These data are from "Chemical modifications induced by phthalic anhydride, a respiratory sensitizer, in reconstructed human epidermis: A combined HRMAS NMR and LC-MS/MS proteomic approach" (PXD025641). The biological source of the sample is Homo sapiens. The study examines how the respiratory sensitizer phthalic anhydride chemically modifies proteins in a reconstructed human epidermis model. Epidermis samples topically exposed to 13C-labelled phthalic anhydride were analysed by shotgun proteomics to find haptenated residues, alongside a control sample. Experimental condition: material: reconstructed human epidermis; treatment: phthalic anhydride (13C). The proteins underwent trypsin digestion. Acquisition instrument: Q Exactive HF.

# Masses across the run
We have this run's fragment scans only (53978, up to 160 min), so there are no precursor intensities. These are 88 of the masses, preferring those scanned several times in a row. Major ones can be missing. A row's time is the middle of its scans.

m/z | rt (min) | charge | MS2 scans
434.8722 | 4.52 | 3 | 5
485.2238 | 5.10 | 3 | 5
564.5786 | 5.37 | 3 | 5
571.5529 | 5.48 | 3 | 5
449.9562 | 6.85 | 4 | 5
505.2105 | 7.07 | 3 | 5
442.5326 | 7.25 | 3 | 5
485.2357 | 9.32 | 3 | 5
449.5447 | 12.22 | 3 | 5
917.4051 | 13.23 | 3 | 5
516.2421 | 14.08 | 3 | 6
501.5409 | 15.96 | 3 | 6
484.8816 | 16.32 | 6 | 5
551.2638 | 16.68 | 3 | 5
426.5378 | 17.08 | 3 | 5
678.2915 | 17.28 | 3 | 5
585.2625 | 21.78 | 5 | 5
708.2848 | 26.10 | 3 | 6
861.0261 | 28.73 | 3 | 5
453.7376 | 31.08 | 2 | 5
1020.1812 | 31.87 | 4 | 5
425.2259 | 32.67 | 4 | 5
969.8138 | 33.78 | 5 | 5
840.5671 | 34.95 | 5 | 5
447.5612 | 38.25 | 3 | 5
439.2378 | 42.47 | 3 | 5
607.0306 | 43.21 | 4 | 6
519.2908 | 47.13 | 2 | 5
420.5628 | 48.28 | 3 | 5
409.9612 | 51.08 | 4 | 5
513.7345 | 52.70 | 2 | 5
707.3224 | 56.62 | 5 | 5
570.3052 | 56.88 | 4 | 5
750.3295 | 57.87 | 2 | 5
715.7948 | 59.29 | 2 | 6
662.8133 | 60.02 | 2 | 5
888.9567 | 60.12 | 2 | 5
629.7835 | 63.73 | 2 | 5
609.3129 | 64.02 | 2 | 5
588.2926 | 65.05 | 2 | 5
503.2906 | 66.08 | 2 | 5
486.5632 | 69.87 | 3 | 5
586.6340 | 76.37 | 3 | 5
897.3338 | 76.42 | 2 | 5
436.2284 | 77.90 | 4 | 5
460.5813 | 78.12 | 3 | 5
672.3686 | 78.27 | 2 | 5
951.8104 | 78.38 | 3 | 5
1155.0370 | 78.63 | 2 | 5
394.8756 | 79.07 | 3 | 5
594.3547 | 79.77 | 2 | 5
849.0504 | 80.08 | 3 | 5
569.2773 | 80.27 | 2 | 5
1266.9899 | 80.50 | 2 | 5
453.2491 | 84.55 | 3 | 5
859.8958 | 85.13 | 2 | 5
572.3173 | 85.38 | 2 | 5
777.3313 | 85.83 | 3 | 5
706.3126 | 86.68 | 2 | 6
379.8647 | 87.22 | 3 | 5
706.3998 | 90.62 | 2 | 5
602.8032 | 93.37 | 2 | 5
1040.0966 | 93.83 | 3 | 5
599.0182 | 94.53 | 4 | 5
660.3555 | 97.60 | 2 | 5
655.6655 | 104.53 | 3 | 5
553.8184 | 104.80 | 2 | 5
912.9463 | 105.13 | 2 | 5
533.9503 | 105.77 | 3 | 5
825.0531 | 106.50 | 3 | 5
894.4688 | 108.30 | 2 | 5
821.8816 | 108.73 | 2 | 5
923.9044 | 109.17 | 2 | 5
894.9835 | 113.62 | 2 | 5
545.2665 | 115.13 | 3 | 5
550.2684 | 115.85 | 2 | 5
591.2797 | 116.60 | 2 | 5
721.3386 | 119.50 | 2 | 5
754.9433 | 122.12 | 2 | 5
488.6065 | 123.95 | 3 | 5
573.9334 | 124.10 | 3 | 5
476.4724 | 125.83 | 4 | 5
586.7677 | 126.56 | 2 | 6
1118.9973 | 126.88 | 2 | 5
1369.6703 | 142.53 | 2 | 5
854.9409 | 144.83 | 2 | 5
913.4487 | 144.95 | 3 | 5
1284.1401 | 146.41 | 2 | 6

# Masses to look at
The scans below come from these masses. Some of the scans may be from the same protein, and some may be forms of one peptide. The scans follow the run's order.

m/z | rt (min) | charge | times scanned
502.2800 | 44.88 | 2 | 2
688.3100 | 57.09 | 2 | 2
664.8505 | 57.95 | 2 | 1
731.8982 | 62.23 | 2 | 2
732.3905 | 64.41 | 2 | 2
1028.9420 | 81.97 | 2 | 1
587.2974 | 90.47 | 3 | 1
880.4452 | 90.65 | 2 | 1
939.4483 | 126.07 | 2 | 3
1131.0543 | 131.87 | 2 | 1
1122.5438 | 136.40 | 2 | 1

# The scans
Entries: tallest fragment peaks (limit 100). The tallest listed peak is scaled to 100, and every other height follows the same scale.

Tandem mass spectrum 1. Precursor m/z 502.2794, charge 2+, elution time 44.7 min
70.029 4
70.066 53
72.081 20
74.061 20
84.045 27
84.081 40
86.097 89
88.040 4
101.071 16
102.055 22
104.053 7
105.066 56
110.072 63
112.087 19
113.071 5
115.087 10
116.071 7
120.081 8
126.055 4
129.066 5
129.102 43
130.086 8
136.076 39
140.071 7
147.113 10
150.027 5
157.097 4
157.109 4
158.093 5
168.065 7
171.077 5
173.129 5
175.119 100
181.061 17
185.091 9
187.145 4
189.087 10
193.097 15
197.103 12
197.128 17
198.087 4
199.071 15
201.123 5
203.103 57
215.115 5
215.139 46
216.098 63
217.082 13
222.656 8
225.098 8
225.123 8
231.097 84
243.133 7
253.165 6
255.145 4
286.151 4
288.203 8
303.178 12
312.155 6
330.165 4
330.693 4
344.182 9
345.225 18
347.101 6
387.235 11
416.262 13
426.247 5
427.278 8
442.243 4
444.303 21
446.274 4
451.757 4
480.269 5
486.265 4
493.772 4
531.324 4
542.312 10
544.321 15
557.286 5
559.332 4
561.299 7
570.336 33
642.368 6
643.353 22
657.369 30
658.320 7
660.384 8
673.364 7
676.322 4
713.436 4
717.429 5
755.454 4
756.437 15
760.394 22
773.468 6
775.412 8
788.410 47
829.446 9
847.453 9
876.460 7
Peptide call: TEITDLRR
How sure: almost certain
Lower-ranked matches: nothing close
Labelled peaks:
- a1+, 74.061
- imm E-H2O, 84.045
- imm L/I, 86.097
- imm D, 88.040
- imm E, 102.055
- imm R-NH3, 112.087
- y1-H2O+, 157.109
- y1-NH3+, 158.093
- y1+, 175.119
- a2+, 203.103
- b2+, 231.097
- internal ITD-H2O, 312.155
- internal ITD, 330.165
- y5++, 330.693
- b3+, 344.182
- y6++, 387.235
- y3-NH3+, 427.278
- y3+, 444.303
- y7++, 451.757
- internal TDLR, 486.265
- precursor-NH3++, 493.772
- y4+, 559.332
- y5-H2O+, 642.368
- y5-NH3+, 643.353
- y5+, 660.384
- y6-H2O+, 755.454
- y6-NH3+, 756.437
- y6+, 773.468
- b7+, 829.446

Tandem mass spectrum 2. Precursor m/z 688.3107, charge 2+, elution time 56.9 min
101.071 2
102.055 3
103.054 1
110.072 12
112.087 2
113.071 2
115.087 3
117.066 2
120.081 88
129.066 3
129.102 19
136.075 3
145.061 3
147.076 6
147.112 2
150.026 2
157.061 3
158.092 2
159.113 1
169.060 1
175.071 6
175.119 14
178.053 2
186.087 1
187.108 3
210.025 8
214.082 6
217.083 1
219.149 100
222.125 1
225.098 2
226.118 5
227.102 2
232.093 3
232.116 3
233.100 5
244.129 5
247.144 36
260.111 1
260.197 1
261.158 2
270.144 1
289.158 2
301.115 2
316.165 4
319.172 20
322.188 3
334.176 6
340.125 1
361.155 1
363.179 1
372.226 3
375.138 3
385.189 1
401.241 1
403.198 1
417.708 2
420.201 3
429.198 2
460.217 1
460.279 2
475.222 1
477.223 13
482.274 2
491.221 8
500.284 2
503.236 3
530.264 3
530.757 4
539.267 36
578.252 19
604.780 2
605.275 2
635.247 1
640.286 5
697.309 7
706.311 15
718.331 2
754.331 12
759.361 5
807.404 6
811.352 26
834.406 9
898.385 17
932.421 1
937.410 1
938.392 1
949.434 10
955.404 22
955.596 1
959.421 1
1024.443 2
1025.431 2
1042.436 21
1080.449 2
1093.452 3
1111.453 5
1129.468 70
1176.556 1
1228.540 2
Peptide call: FVSSGSGGGYGGGMR
How sure: highly likely
Lower-ranked matches: nothing close
Labelled peaks:
- imm R-NH3, 112.087
- internal SG-CO, 117.066
- imm F, 120.081
- imm Y, 136.075
- internal SG, 145.061
- internal SS-CO, 147.076
- internal SS-H2O, 157.061
- y1-NH3+, 158.092
- internal VS-CO, 159.113
- internal SS, 175.071
- y1+, 175.119
- internal VS, 187.108
- internal SSG-H2O, 214.082
- a2+, 219.149
- internal SSG, 232.093
- b2+, 247.144
- b3-H2O+, 316.165
- b3+, 334.176
- y3+, 363.179
- b4-H2O+, 403.198
- y4+, 420.201
- b5-H2O+, 460.217
- y5+, 477.223
- y6+, 640.286
- y7+, 697.309
- y8+, 754.331
- y9+, 811.352
- y10+, 898.385
- b11-H2O+, 938.392
- y11+, 955.404
- y12+, 1042.436
- y13-H2O+, 1111.453
- y13+, 1129.468
- y14+, 1228.540

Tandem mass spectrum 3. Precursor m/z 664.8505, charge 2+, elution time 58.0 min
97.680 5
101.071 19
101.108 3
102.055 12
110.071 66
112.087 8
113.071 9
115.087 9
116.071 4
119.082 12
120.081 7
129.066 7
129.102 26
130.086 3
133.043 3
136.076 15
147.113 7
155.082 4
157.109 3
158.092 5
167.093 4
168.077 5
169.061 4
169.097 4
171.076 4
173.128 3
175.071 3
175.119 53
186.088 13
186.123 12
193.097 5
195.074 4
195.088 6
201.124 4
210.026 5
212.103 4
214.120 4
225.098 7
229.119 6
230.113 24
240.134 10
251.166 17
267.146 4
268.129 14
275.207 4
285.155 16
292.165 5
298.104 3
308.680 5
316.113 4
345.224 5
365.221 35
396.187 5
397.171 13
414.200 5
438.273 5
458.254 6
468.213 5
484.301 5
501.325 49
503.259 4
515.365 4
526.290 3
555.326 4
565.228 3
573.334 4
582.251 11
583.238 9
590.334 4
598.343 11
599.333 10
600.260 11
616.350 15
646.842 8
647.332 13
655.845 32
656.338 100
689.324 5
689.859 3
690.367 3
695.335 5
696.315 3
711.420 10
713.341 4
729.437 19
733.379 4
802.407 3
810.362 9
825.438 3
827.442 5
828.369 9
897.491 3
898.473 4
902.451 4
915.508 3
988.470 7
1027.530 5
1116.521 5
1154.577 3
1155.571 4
Peptide call: QGVEADIN[Deamidated]GLRR
How sure: almost certain
Lower-ranked matches: nothing close
Labelled peaks:
- a1+, 101.071
- imm E, 102.055
- imm R-NH3, 112.087
- y1-H2O+, 157.109
- a2+, 158.092
- b2-H2O+, 168.077
- b2-NH3+, 169.061
- y1+, 175.119
- b2+, 186.088
- internal VE-CO, 201.124
- internal VE, 229.119
- b3-H2O+, 267.146
- b3-NH3+, 268.129
- b3+, 285.155
- internal EAD-H2O, 298.104
- internal EAD, 316.113
- y6++, 365.221
- b4-H2O+, 396.187
- b4-NH3+, 397.171
- b4+, 414.200
- y8++, 458.254
- b5-NH3+, 468.213
- y4-NH3+, 484.301
- y4+, 501.325
- b6-H2O+, 582.251
- b6-NH3+, 583.238
- y5-NH3+, 599.333
- b6+, 600.260
- y5+, 616.350
- precursor-H2O++, 655.845
- precursor-NH3++, 656.338
- b7-H2O+, 695.335
- b7-NH3+, 696.315
- b7+, 713.341
- y6+, 729.437
- b8-H2O+, 810.362
- y7-NH3+, 827.442
- b8+, 828.369
- y8-H2O+, 897.491
- y8-NH3+, 898.473
- y8+, 915.508
- b11+, 1154.577
- b11+ M+1, 1155.571

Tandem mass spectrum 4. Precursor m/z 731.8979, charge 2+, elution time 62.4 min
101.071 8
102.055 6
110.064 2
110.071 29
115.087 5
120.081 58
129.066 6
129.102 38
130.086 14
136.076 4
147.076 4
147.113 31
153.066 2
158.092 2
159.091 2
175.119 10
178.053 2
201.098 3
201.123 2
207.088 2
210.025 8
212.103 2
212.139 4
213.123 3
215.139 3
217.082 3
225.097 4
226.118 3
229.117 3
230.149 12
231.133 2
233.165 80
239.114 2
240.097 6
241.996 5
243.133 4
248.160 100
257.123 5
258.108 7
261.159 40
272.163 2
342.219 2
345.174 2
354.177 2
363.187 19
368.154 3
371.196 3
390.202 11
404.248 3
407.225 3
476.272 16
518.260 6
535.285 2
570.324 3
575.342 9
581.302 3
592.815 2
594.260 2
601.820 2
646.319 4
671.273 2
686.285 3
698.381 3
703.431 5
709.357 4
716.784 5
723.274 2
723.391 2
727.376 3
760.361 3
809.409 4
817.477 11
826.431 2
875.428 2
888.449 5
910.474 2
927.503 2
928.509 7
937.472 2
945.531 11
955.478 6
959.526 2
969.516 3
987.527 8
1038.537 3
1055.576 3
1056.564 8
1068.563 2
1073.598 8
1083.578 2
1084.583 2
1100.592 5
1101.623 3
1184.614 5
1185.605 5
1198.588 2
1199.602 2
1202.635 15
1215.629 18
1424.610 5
Peptide call: FLEQQNKVLDTK
How sure: almost certain
Lower-ranked matches: nothing close
Labelled peaks:
- imm Q, 101.071
- imm E, 102.055
- imm F, 120.081
- y1-H2O+, 129.102
- y1-NH3+, 130.086
- y1+, 147.113
- internal LD-CO, 201.123
- internal LE-CO, 215.139
- internal DT, 217.082
- internal LD, 229.117
- y2-H2O+, 230.149
- y2-NH3+, 231.133
- a2+, 233.165
- internal EQ-H2O, 240.097
- internal LE, 243.133
- y2+, 248.160
- internal QQ, 257.123
- internal EQ, 258.108
- b2+, 261.159
- y3-H2O+, 345.174
- y3+, 363.187
- b3+, 390.202
- y4+, 476.272
- b4+, 518.260
- y5+, 575.342
- y10-H2O++, 592.815
- y10++, 601.820
- b5+, 646.319
- y6+, 703.431
- precursor-NH3++, 723.391
- b6+, 760.361
- y7+, 817.477
- b7+, 888.449
- y8-NH3+, 928.509
- y8+, 945.531
- a8+, 959.526
- b8-H2O+, 969.516
- b8+, 987.527
- y9-H2O+, 1055.576
- y9-NH3+, 1056.564
- y9+, 1073.598
- b9-NH3+, 1083.578
- b9-NH3+ M+1, 1084.583
- y10-H2O+, 1184.614
- y10-NH3+, 1185.605
- y10+, 1202.635
- b10+, 1215.629

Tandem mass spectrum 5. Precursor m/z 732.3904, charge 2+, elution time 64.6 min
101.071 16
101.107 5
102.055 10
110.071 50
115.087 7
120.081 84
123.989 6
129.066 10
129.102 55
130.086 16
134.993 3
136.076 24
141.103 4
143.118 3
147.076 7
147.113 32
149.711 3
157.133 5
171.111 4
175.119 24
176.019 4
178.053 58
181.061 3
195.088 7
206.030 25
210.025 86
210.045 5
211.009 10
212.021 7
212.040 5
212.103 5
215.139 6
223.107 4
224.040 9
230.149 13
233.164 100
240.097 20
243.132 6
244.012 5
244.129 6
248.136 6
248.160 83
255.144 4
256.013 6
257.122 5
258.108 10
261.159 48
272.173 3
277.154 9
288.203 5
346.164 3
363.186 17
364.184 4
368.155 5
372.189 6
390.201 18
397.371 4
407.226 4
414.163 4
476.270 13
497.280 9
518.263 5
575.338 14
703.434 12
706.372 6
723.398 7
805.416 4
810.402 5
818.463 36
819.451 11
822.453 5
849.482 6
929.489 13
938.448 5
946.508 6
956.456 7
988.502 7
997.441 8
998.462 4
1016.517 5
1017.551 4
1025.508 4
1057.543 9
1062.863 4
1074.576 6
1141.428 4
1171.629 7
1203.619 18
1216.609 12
Relative to scan 4, this peptide measures about 0.98 Da heavier. The peaks in common include scan 4's b3+, b4+, y1+, y2+, y3+, y4+, y5+ and y6+. Shifted by that mass: that scan's b8+ to 988.502, b10+ to 1216.609, y7+ to 818.463, y9+ to 1074.576, y10+ to 1203.619.
Peptide call: FLEQQN[Deamidated]KVLDTK
How sure: almost certain
Lower-ranked matches: nothing close
Labelled peaks:
- imm Q, 101.071
- imm K, 101.107
- imm E, 102.055
- imm F, 120.081
- y1-H2O+, 129.102
- y1-NH3+, 130.086
- y1+, 147.113
- internal LE-CO, 215.139
- y2-H2O+, 230.149
- a2+, 233.164
- internal EQ-H2O, 240.097
- internal LE, 243.132
- internal N[Deamidated]K, 244.129
- y2+, 248.160
- internal QQ, 257.122
- internal EQ, 258.108
- b2+, 261.159
- y3-NH3+, 346.164
- y3+, 363.186
- b3-H2O+, 372.189
- b3+, 390.201
- y4+, 476.270
- b4+, 518.263
- y5+, 575.338
- y6+, 703.434
- y7+, 818.463
- y8-NH3+, 929.489
- b8+, 988.502
- y9-NH3+, 1057.543
- y9+, 1074.576
- y10+, 1203.619
- b10+, 1216.609

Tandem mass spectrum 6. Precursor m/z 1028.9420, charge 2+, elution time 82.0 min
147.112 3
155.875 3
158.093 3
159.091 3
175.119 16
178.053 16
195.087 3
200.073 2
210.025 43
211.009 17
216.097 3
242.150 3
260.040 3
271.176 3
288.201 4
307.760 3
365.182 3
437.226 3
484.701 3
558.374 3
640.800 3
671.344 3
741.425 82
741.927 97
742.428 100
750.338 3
Peptide call: unknown

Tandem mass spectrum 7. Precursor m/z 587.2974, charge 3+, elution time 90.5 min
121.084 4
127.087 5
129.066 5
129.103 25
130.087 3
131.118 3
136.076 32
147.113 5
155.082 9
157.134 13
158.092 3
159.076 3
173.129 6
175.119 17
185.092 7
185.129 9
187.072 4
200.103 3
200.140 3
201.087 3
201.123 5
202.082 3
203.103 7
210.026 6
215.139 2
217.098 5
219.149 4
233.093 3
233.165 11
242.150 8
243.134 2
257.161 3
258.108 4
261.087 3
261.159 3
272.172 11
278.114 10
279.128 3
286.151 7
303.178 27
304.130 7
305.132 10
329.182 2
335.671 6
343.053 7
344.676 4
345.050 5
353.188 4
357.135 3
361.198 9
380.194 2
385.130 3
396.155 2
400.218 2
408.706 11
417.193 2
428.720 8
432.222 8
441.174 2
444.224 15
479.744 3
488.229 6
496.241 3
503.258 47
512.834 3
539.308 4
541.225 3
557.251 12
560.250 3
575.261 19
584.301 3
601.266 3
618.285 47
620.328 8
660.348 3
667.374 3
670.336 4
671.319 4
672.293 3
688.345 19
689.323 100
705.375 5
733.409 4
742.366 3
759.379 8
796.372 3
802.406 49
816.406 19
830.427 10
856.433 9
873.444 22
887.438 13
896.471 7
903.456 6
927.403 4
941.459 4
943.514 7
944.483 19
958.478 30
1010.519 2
Peptide call: KQC[Carbamidomethyl]ASLQAAIADAEQR
How sure: almost certain
Lower-ranked matches: nothing close
Labelled peaks:
- internal AI-CO, 157.134
- y1-NH3+, 158.092
- internal AS, 159.076
- internal SL-CO, 173.129
- y1+, 175.119
- internal AI, 185.129
- internal AD, 187.072
- internal QA, 200.103
- internal AE, 201.087
- internal SL, 201.123
- internal LQ, 242.150
- b2+, 257.161
- internal EQ, 258.108
- b5-H2O++, 279.128
- y2-NH3+, 286.151
- y2+, 303.178
- internal SLQ, 329.182
- b6-H2O++, 335.671
- b6++, 344.676
- internal ASLQ, 400.218
- b7++, 408.706
- b3+, 417.193
- y3+, 432.222
- b8++, 444.224
- b9++, 479.744
- b4+, 488.229
- y4+, 503.258
- b5-H2O+, 557.251
- b5+, 575.261
- y5+, 618.285
- a6+, 660.348
- b6-H2O+, 670.336
- b6-NH3+, 671.319
- y6-NH3+, 672.293
- b6+, 688.345
- y6+, 689.323
- y7+, 802.406
- b7+, 816.406
- y8+, 873.444
- b8+, 887.438
- b9-NH3+, 941.459
- y9+, 944.483
- b9+, 958.478

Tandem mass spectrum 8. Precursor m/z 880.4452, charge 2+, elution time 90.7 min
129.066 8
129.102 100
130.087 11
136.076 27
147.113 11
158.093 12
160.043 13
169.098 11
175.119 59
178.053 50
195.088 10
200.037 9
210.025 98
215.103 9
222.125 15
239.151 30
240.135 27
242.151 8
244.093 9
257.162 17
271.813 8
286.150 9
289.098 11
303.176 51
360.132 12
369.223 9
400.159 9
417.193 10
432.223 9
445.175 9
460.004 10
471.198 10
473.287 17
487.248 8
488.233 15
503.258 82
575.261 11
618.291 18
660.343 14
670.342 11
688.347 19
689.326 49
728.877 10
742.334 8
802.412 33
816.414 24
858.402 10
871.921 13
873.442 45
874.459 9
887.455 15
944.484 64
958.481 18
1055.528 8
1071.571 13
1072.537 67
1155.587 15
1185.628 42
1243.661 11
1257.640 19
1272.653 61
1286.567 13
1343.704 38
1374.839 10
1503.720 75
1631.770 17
The same neutral mass as scan 7, at another charge and at about the same time. Recurring here: scan 7's y2+, y3+, y4+, y5+, y6+, y7+, y8+ and y9+.
Peptide call: KQC[Carbamidomethyl]ASLQAAIADAEQR
How sure: almost certain
Lower-ranked matches: nothing close
Labelled peaks:
- y1-NH3+, 158.093
- y1+, 175.119
- b2-H2O+, 239.151
- b2-NH3+, 240.135
- internal LQ, 242.151
- b2+, 257.162
- y2-NH3+, 286.150
- internal QC[Carbamidomethyl], 289.098
- y2+, 303.176
- internal QC[Carbamidomethyl]A, 360.132
- b3-NH3+, 400.159
- b3+, 417.193
- y3+, 432.223
- b4-NH3+, 471.198
- b4+, 488.233
- y4+, 503.258
- b5+, 575.261
- y5+, 618.291
- b6-H2O+, 670.342
- b6+, 688.347
- y6+, 689.326
- y7+, 802.412
- b7+, 816.414
- precursor-NH3++, 871.921
- y8+, 873.442
- b8+, 887.455
- y9+, 944.484
- b9+, 958.481
- y10-NH3+, 1055.528
- b10+, 1071.571
- y10+, 1072.537
- y11+, 1185.628
- b12+, 1257.640
- y12+, 1272.653
- y13+, 1343.704
- y14+, 1503.720
- y15+, 1631.770

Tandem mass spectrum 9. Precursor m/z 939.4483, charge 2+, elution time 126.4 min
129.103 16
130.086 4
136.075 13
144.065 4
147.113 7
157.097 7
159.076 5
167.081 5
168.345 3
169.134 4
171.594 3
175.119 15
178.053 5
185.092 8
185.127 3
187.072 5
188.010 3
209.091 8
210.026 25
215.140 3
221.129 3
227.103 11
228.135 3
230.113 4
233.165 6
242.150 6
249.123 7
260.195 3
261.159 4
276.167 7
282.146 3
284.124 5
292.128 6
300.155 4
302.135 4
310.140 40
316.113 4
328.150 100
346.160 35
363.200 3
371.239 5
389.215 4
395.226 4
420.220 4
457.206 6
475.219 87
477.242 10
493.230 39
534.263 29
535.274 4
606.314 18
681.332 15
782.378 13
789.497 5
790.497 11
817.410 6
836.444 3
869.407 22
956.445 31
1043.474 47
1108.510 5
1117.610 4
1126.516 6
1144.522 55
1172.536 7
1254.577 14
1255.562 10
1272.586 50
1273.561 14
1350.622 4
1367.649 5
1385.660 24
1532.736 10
Peptide call: [Acetyl]-TTTFLQTSSSTFGGGSTR
How sure: almost certain
Lower-ranked matches: nothing close
Labelled peaks:
- b1+, 144.065
- y1+, 175.119
- internal TF-CO, 221.129
- b2-H2O+, 227.103
- internal QT, 230.113
- internal FL-CO, 233.165
- internal LQ, 242.150
- internal TF, 249.123
- internal FL, 261.159
- y2+, 276.167
- b3-H2O+, 328.150
- b3+, 346.160
- y3+, 363.200
- y4+, 420.220
- b4-H2O+, 475.219
- y5+, 477.242
- b4+, 493.230
- y6+, 534.263
- b5+, 606.314
- y7+, 681.332
- y8+, 782.378
- y9+, 869.407
- y10+, 956.445
- y11+, 1043.474
- y12-H2O+, 1126.516
- y12+, 1144.522
- y13-H2O+, 1254.577
- y13-NH3+, 1255.562
- y13+, 1272.586
- y14-H2O+, 1367.649
- y14+, 1385.660
- y15+, 1532.736

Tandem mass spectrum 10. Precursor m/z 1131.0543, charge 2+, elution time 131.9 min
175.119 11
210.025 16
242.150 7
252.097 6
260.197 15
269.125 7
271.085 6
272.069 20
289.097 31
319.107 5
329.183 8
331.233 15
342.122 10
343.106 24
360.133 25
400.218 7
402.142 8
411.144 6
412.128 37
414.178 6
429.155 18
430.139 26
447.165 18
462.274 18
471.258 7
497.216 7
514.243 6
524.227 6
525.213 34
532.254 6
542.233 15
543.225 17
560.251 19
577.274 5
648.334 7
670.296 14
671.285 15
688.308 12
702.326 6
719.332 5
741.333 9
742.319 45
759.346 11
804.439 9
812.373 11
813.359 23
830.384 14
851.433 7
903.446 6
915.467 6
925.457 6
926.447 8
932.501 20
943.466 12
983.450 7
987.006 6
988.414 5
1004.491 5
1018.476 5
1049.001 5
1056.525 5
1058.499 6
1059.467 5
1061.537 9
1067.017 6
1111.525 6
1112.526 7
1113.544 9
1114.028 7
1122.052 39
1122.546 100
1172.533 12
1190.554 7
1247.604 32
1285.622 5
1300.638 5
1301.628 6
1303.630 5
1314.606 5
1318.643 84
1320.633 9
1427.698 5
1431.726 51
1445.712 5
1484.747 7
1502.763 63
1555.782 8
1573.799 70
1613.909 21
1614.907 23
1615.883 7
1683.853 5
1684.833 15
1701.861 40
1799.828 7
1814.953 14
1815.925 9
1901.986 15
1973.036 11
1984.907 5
Peptide call: QC[Carbamidomethyl]ASLQAAIADAEQRGEMALK
How sure: almost certain
Lower-ranked matches: nothing close
Labelled peaks:
- internal LQ, 242.150
- y2+, 260.197
- b2-H2O+, 271.085
- b2-NH3+, 272.069
- b2+, 289.097
- internal C[Carbamidomethyl]AS, 319.107
- internal SLQ, 329.183
- y3+, 331.233
- b3-H2O+, 342.122
- b3-NH3+, 343.106
- b3+, 360.133
- internal ASLQ, 400.218
- b4-H2O+, 429.155
- b4-NH3+, 430.139
- b4+, 447.165
- y4+, 462.274
- a5+, 532.254
- b5-NH3+, 543.225
- b5+, 560.251
- y6+, 648.334
- b6-H2O+, 670.296
- b6-NH3+, 671.285
- b6+, 688.308
- b7-H2O+, 741.333
- b7-NH3+, 742.319
- b7+, 759.346
- y7+, 804.439
- b8-H2O+, 812.373
- b8-NH3+, 813.359
- b8+, 830.384
- y16++, 851.433
- y8-NH3+, 915.467
- b9-H2O+, 925.457
- b9-NH3+, 926.447
- y8+, 932.501
- b9+, 943.466
- y19++, 987.006
- b20-H2O++, 1049.001
- y9+, 1061.537
- y20++, 1067.017
- b11-H2O+, 1111.525
- b11-H2O+ M+1, 1112.526
- precursor-H2O++, 1122.052
- precursor-NH3++, 1122.546
- y11+, 1247.604
- y12-H2O+, 1300.638
- y12+, 1318.643
- y13+, 1431.726
- y14-H2O+, 1484.747
- y14+, 1502.763
- y15-H2O+, 1555.782
- y15+, 1573.799
- y16-H2O+, 1683.853
- y16-NH3+, 1684.833
- y16+, 1701.861
- b17+, 1799.828
- y17+, 1814.953
- y18+, 1901.986

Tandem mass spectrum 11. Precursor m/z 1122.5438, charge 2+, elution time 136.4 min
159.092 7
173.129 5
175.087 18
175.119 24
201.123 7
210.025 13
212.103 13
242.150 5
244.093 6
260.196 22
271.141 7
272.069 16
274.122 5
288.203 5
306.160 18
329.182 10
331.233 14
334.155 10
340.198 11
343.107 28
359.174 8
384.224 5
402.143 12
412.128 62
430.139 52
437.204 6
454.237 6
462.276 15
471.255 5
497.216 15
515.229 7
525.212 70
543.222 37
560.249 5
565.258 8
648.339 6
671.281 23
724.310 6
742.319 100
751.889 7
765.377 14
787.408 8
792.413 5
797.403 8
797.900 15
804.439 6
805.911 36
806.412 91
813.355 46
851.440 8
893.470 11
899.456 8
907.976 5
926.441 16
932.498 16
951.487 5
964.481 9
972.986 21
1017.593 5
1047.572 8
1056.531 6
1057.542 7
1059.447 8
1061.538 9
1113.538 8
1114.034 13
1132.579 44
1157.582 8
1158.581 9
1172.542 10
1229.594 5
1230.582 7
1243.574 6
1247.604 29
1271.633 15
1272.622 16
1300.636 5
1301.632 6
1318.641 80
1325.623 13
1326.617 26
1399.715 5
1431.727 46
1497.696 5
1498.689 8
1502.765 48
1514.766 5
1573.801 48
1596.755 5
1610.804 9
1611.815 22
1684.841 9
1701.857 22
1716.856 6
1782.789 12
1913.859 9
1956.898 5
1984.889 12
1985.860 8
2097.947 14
Against scan 10, the neutral mass is about 17.02 Da lighter. The peaks in common include that scan's y9+, y11+, y12+, y13+, y14+, y15+, y16+ and y16++. Shifted by that mass: that scan's b2+ to 272.069, b3+ to 343.107, b4+ to 430.139, b5+ to 543.222, b6+ to 671.281.
Peptide call: [Gln->pyro-Glu]-QC[Carbamidomethyl]ASLQAAIADAEQRGEMALK
How sure: almost certain
Lower-ranked matches: nothing close
Labelled peaks:
- internal SL-CO, 173.129
- internal SL, 201.123
- internal LQ, 242.150
- y2+, 260.196
- internal QAA, 271.141
- b2+, 272.069
- internal SLQ, 329.182
- y3+, 331.233
- b3+, 343.107
- internal LQAA, 384.224
- a4+, 402.143
- b4-H2O+, 412.128
- b4+, 430.139
- y4+, 462.276
- a5+, 515.229
- b5-H2O+, 525.212
- b5+, 543.222
- y6+, 648.339
- b6+, 671.281
- b7-H2O+, 724.310
- b7+, 742.319
- y14++, 751.889
- y15++, 787.408
- y7+, 804.439
- b8+, 813.355
- y16++, 851.440
- y17-NH3++, 899.456
- y17++, 907.976
- b9+, 926.441
- y8+, 932.498
- y18++, 951.487
- y9+, 1061.538
- precursor-H2O++, 1113.538
- precursor-NH3++, 1114.034
- y10+, 1132.579
- y11-H2O+, 1229.594
- y11-NH3+, 1230.582
- y11+, 1247.604
- y12-H2O+, 1300.636
- y12-H2O+ M+1, 1301.632
- y12+, 1318.641
- y13+, 1431.727
- y14+, 1502.765
- y15+, 1573.801
- b15+, 1596.755
- y16-NH3+, 1684.841
- y16+, 1701.857
- b18+, 1913.859
- a19+, 1956.898
- b19+, 1984.889

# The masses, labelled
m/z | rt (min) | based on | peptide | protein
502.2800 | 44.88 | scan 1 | TEITDLRR | KRT15 (or a close relative)
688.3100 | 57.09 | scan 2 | FVSSGSGGGYGGGMR | KRT15 (or a close relative)
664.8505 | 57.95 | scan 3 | QGVEADIN[Deamidated]GLRR | KRT15 (or a close relative)
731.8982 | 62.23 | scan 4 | FLEQQNKVLDTK | KRT6C (or a close relative)
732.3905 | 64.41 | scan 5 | FLEQQN[Deamidated]KVLDTK | KRT6C (or a close relative)
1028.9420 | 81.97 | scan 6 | unlabelled | -
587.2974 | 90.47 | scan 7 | KQC[Carbamidomethyl]ASLQAAIADAEQR | KRT6C (or a close relative)
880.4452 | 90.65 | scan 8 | KQC[Carbamidomethyl]ASLQAAIADAEQR | KRT6C (or a close relative)
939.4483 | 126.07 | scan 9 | [Acetyl]-TTTFLQTSSSTFGGGSTR | KRT15 (or a close relative)
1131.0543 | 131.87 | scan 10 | QC[Carbamidomethyl]ASLQAAIADAEQRGEMALK | KRT6C (or a close relative)
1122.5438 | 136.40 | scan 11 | [Gln->pyro-Glu]-QC[Carbamidomethyl]ASLQAAIADAEQRGEMALK | KRT6C (or a close relative)

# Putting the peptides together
- Scans 1, 2, 3 and 9: 4 peptides of Keratin, type I cytoskeletal 15 (KRT15, P19012). These scans cover residues 2-19, 51-65, 203-214 and 320-327 of its 456 residues. 1 of the peptides could also come from a close relative.
- Scans 4, 5, 7, 8, 10 and 11: 3 peptides of Keratin, type II cytoskeletal 6C (KRT6C, P48668). These scans cover residues 183-194 and 400-421 of its 564 residues. 1 of the peptides could also come from a close relative.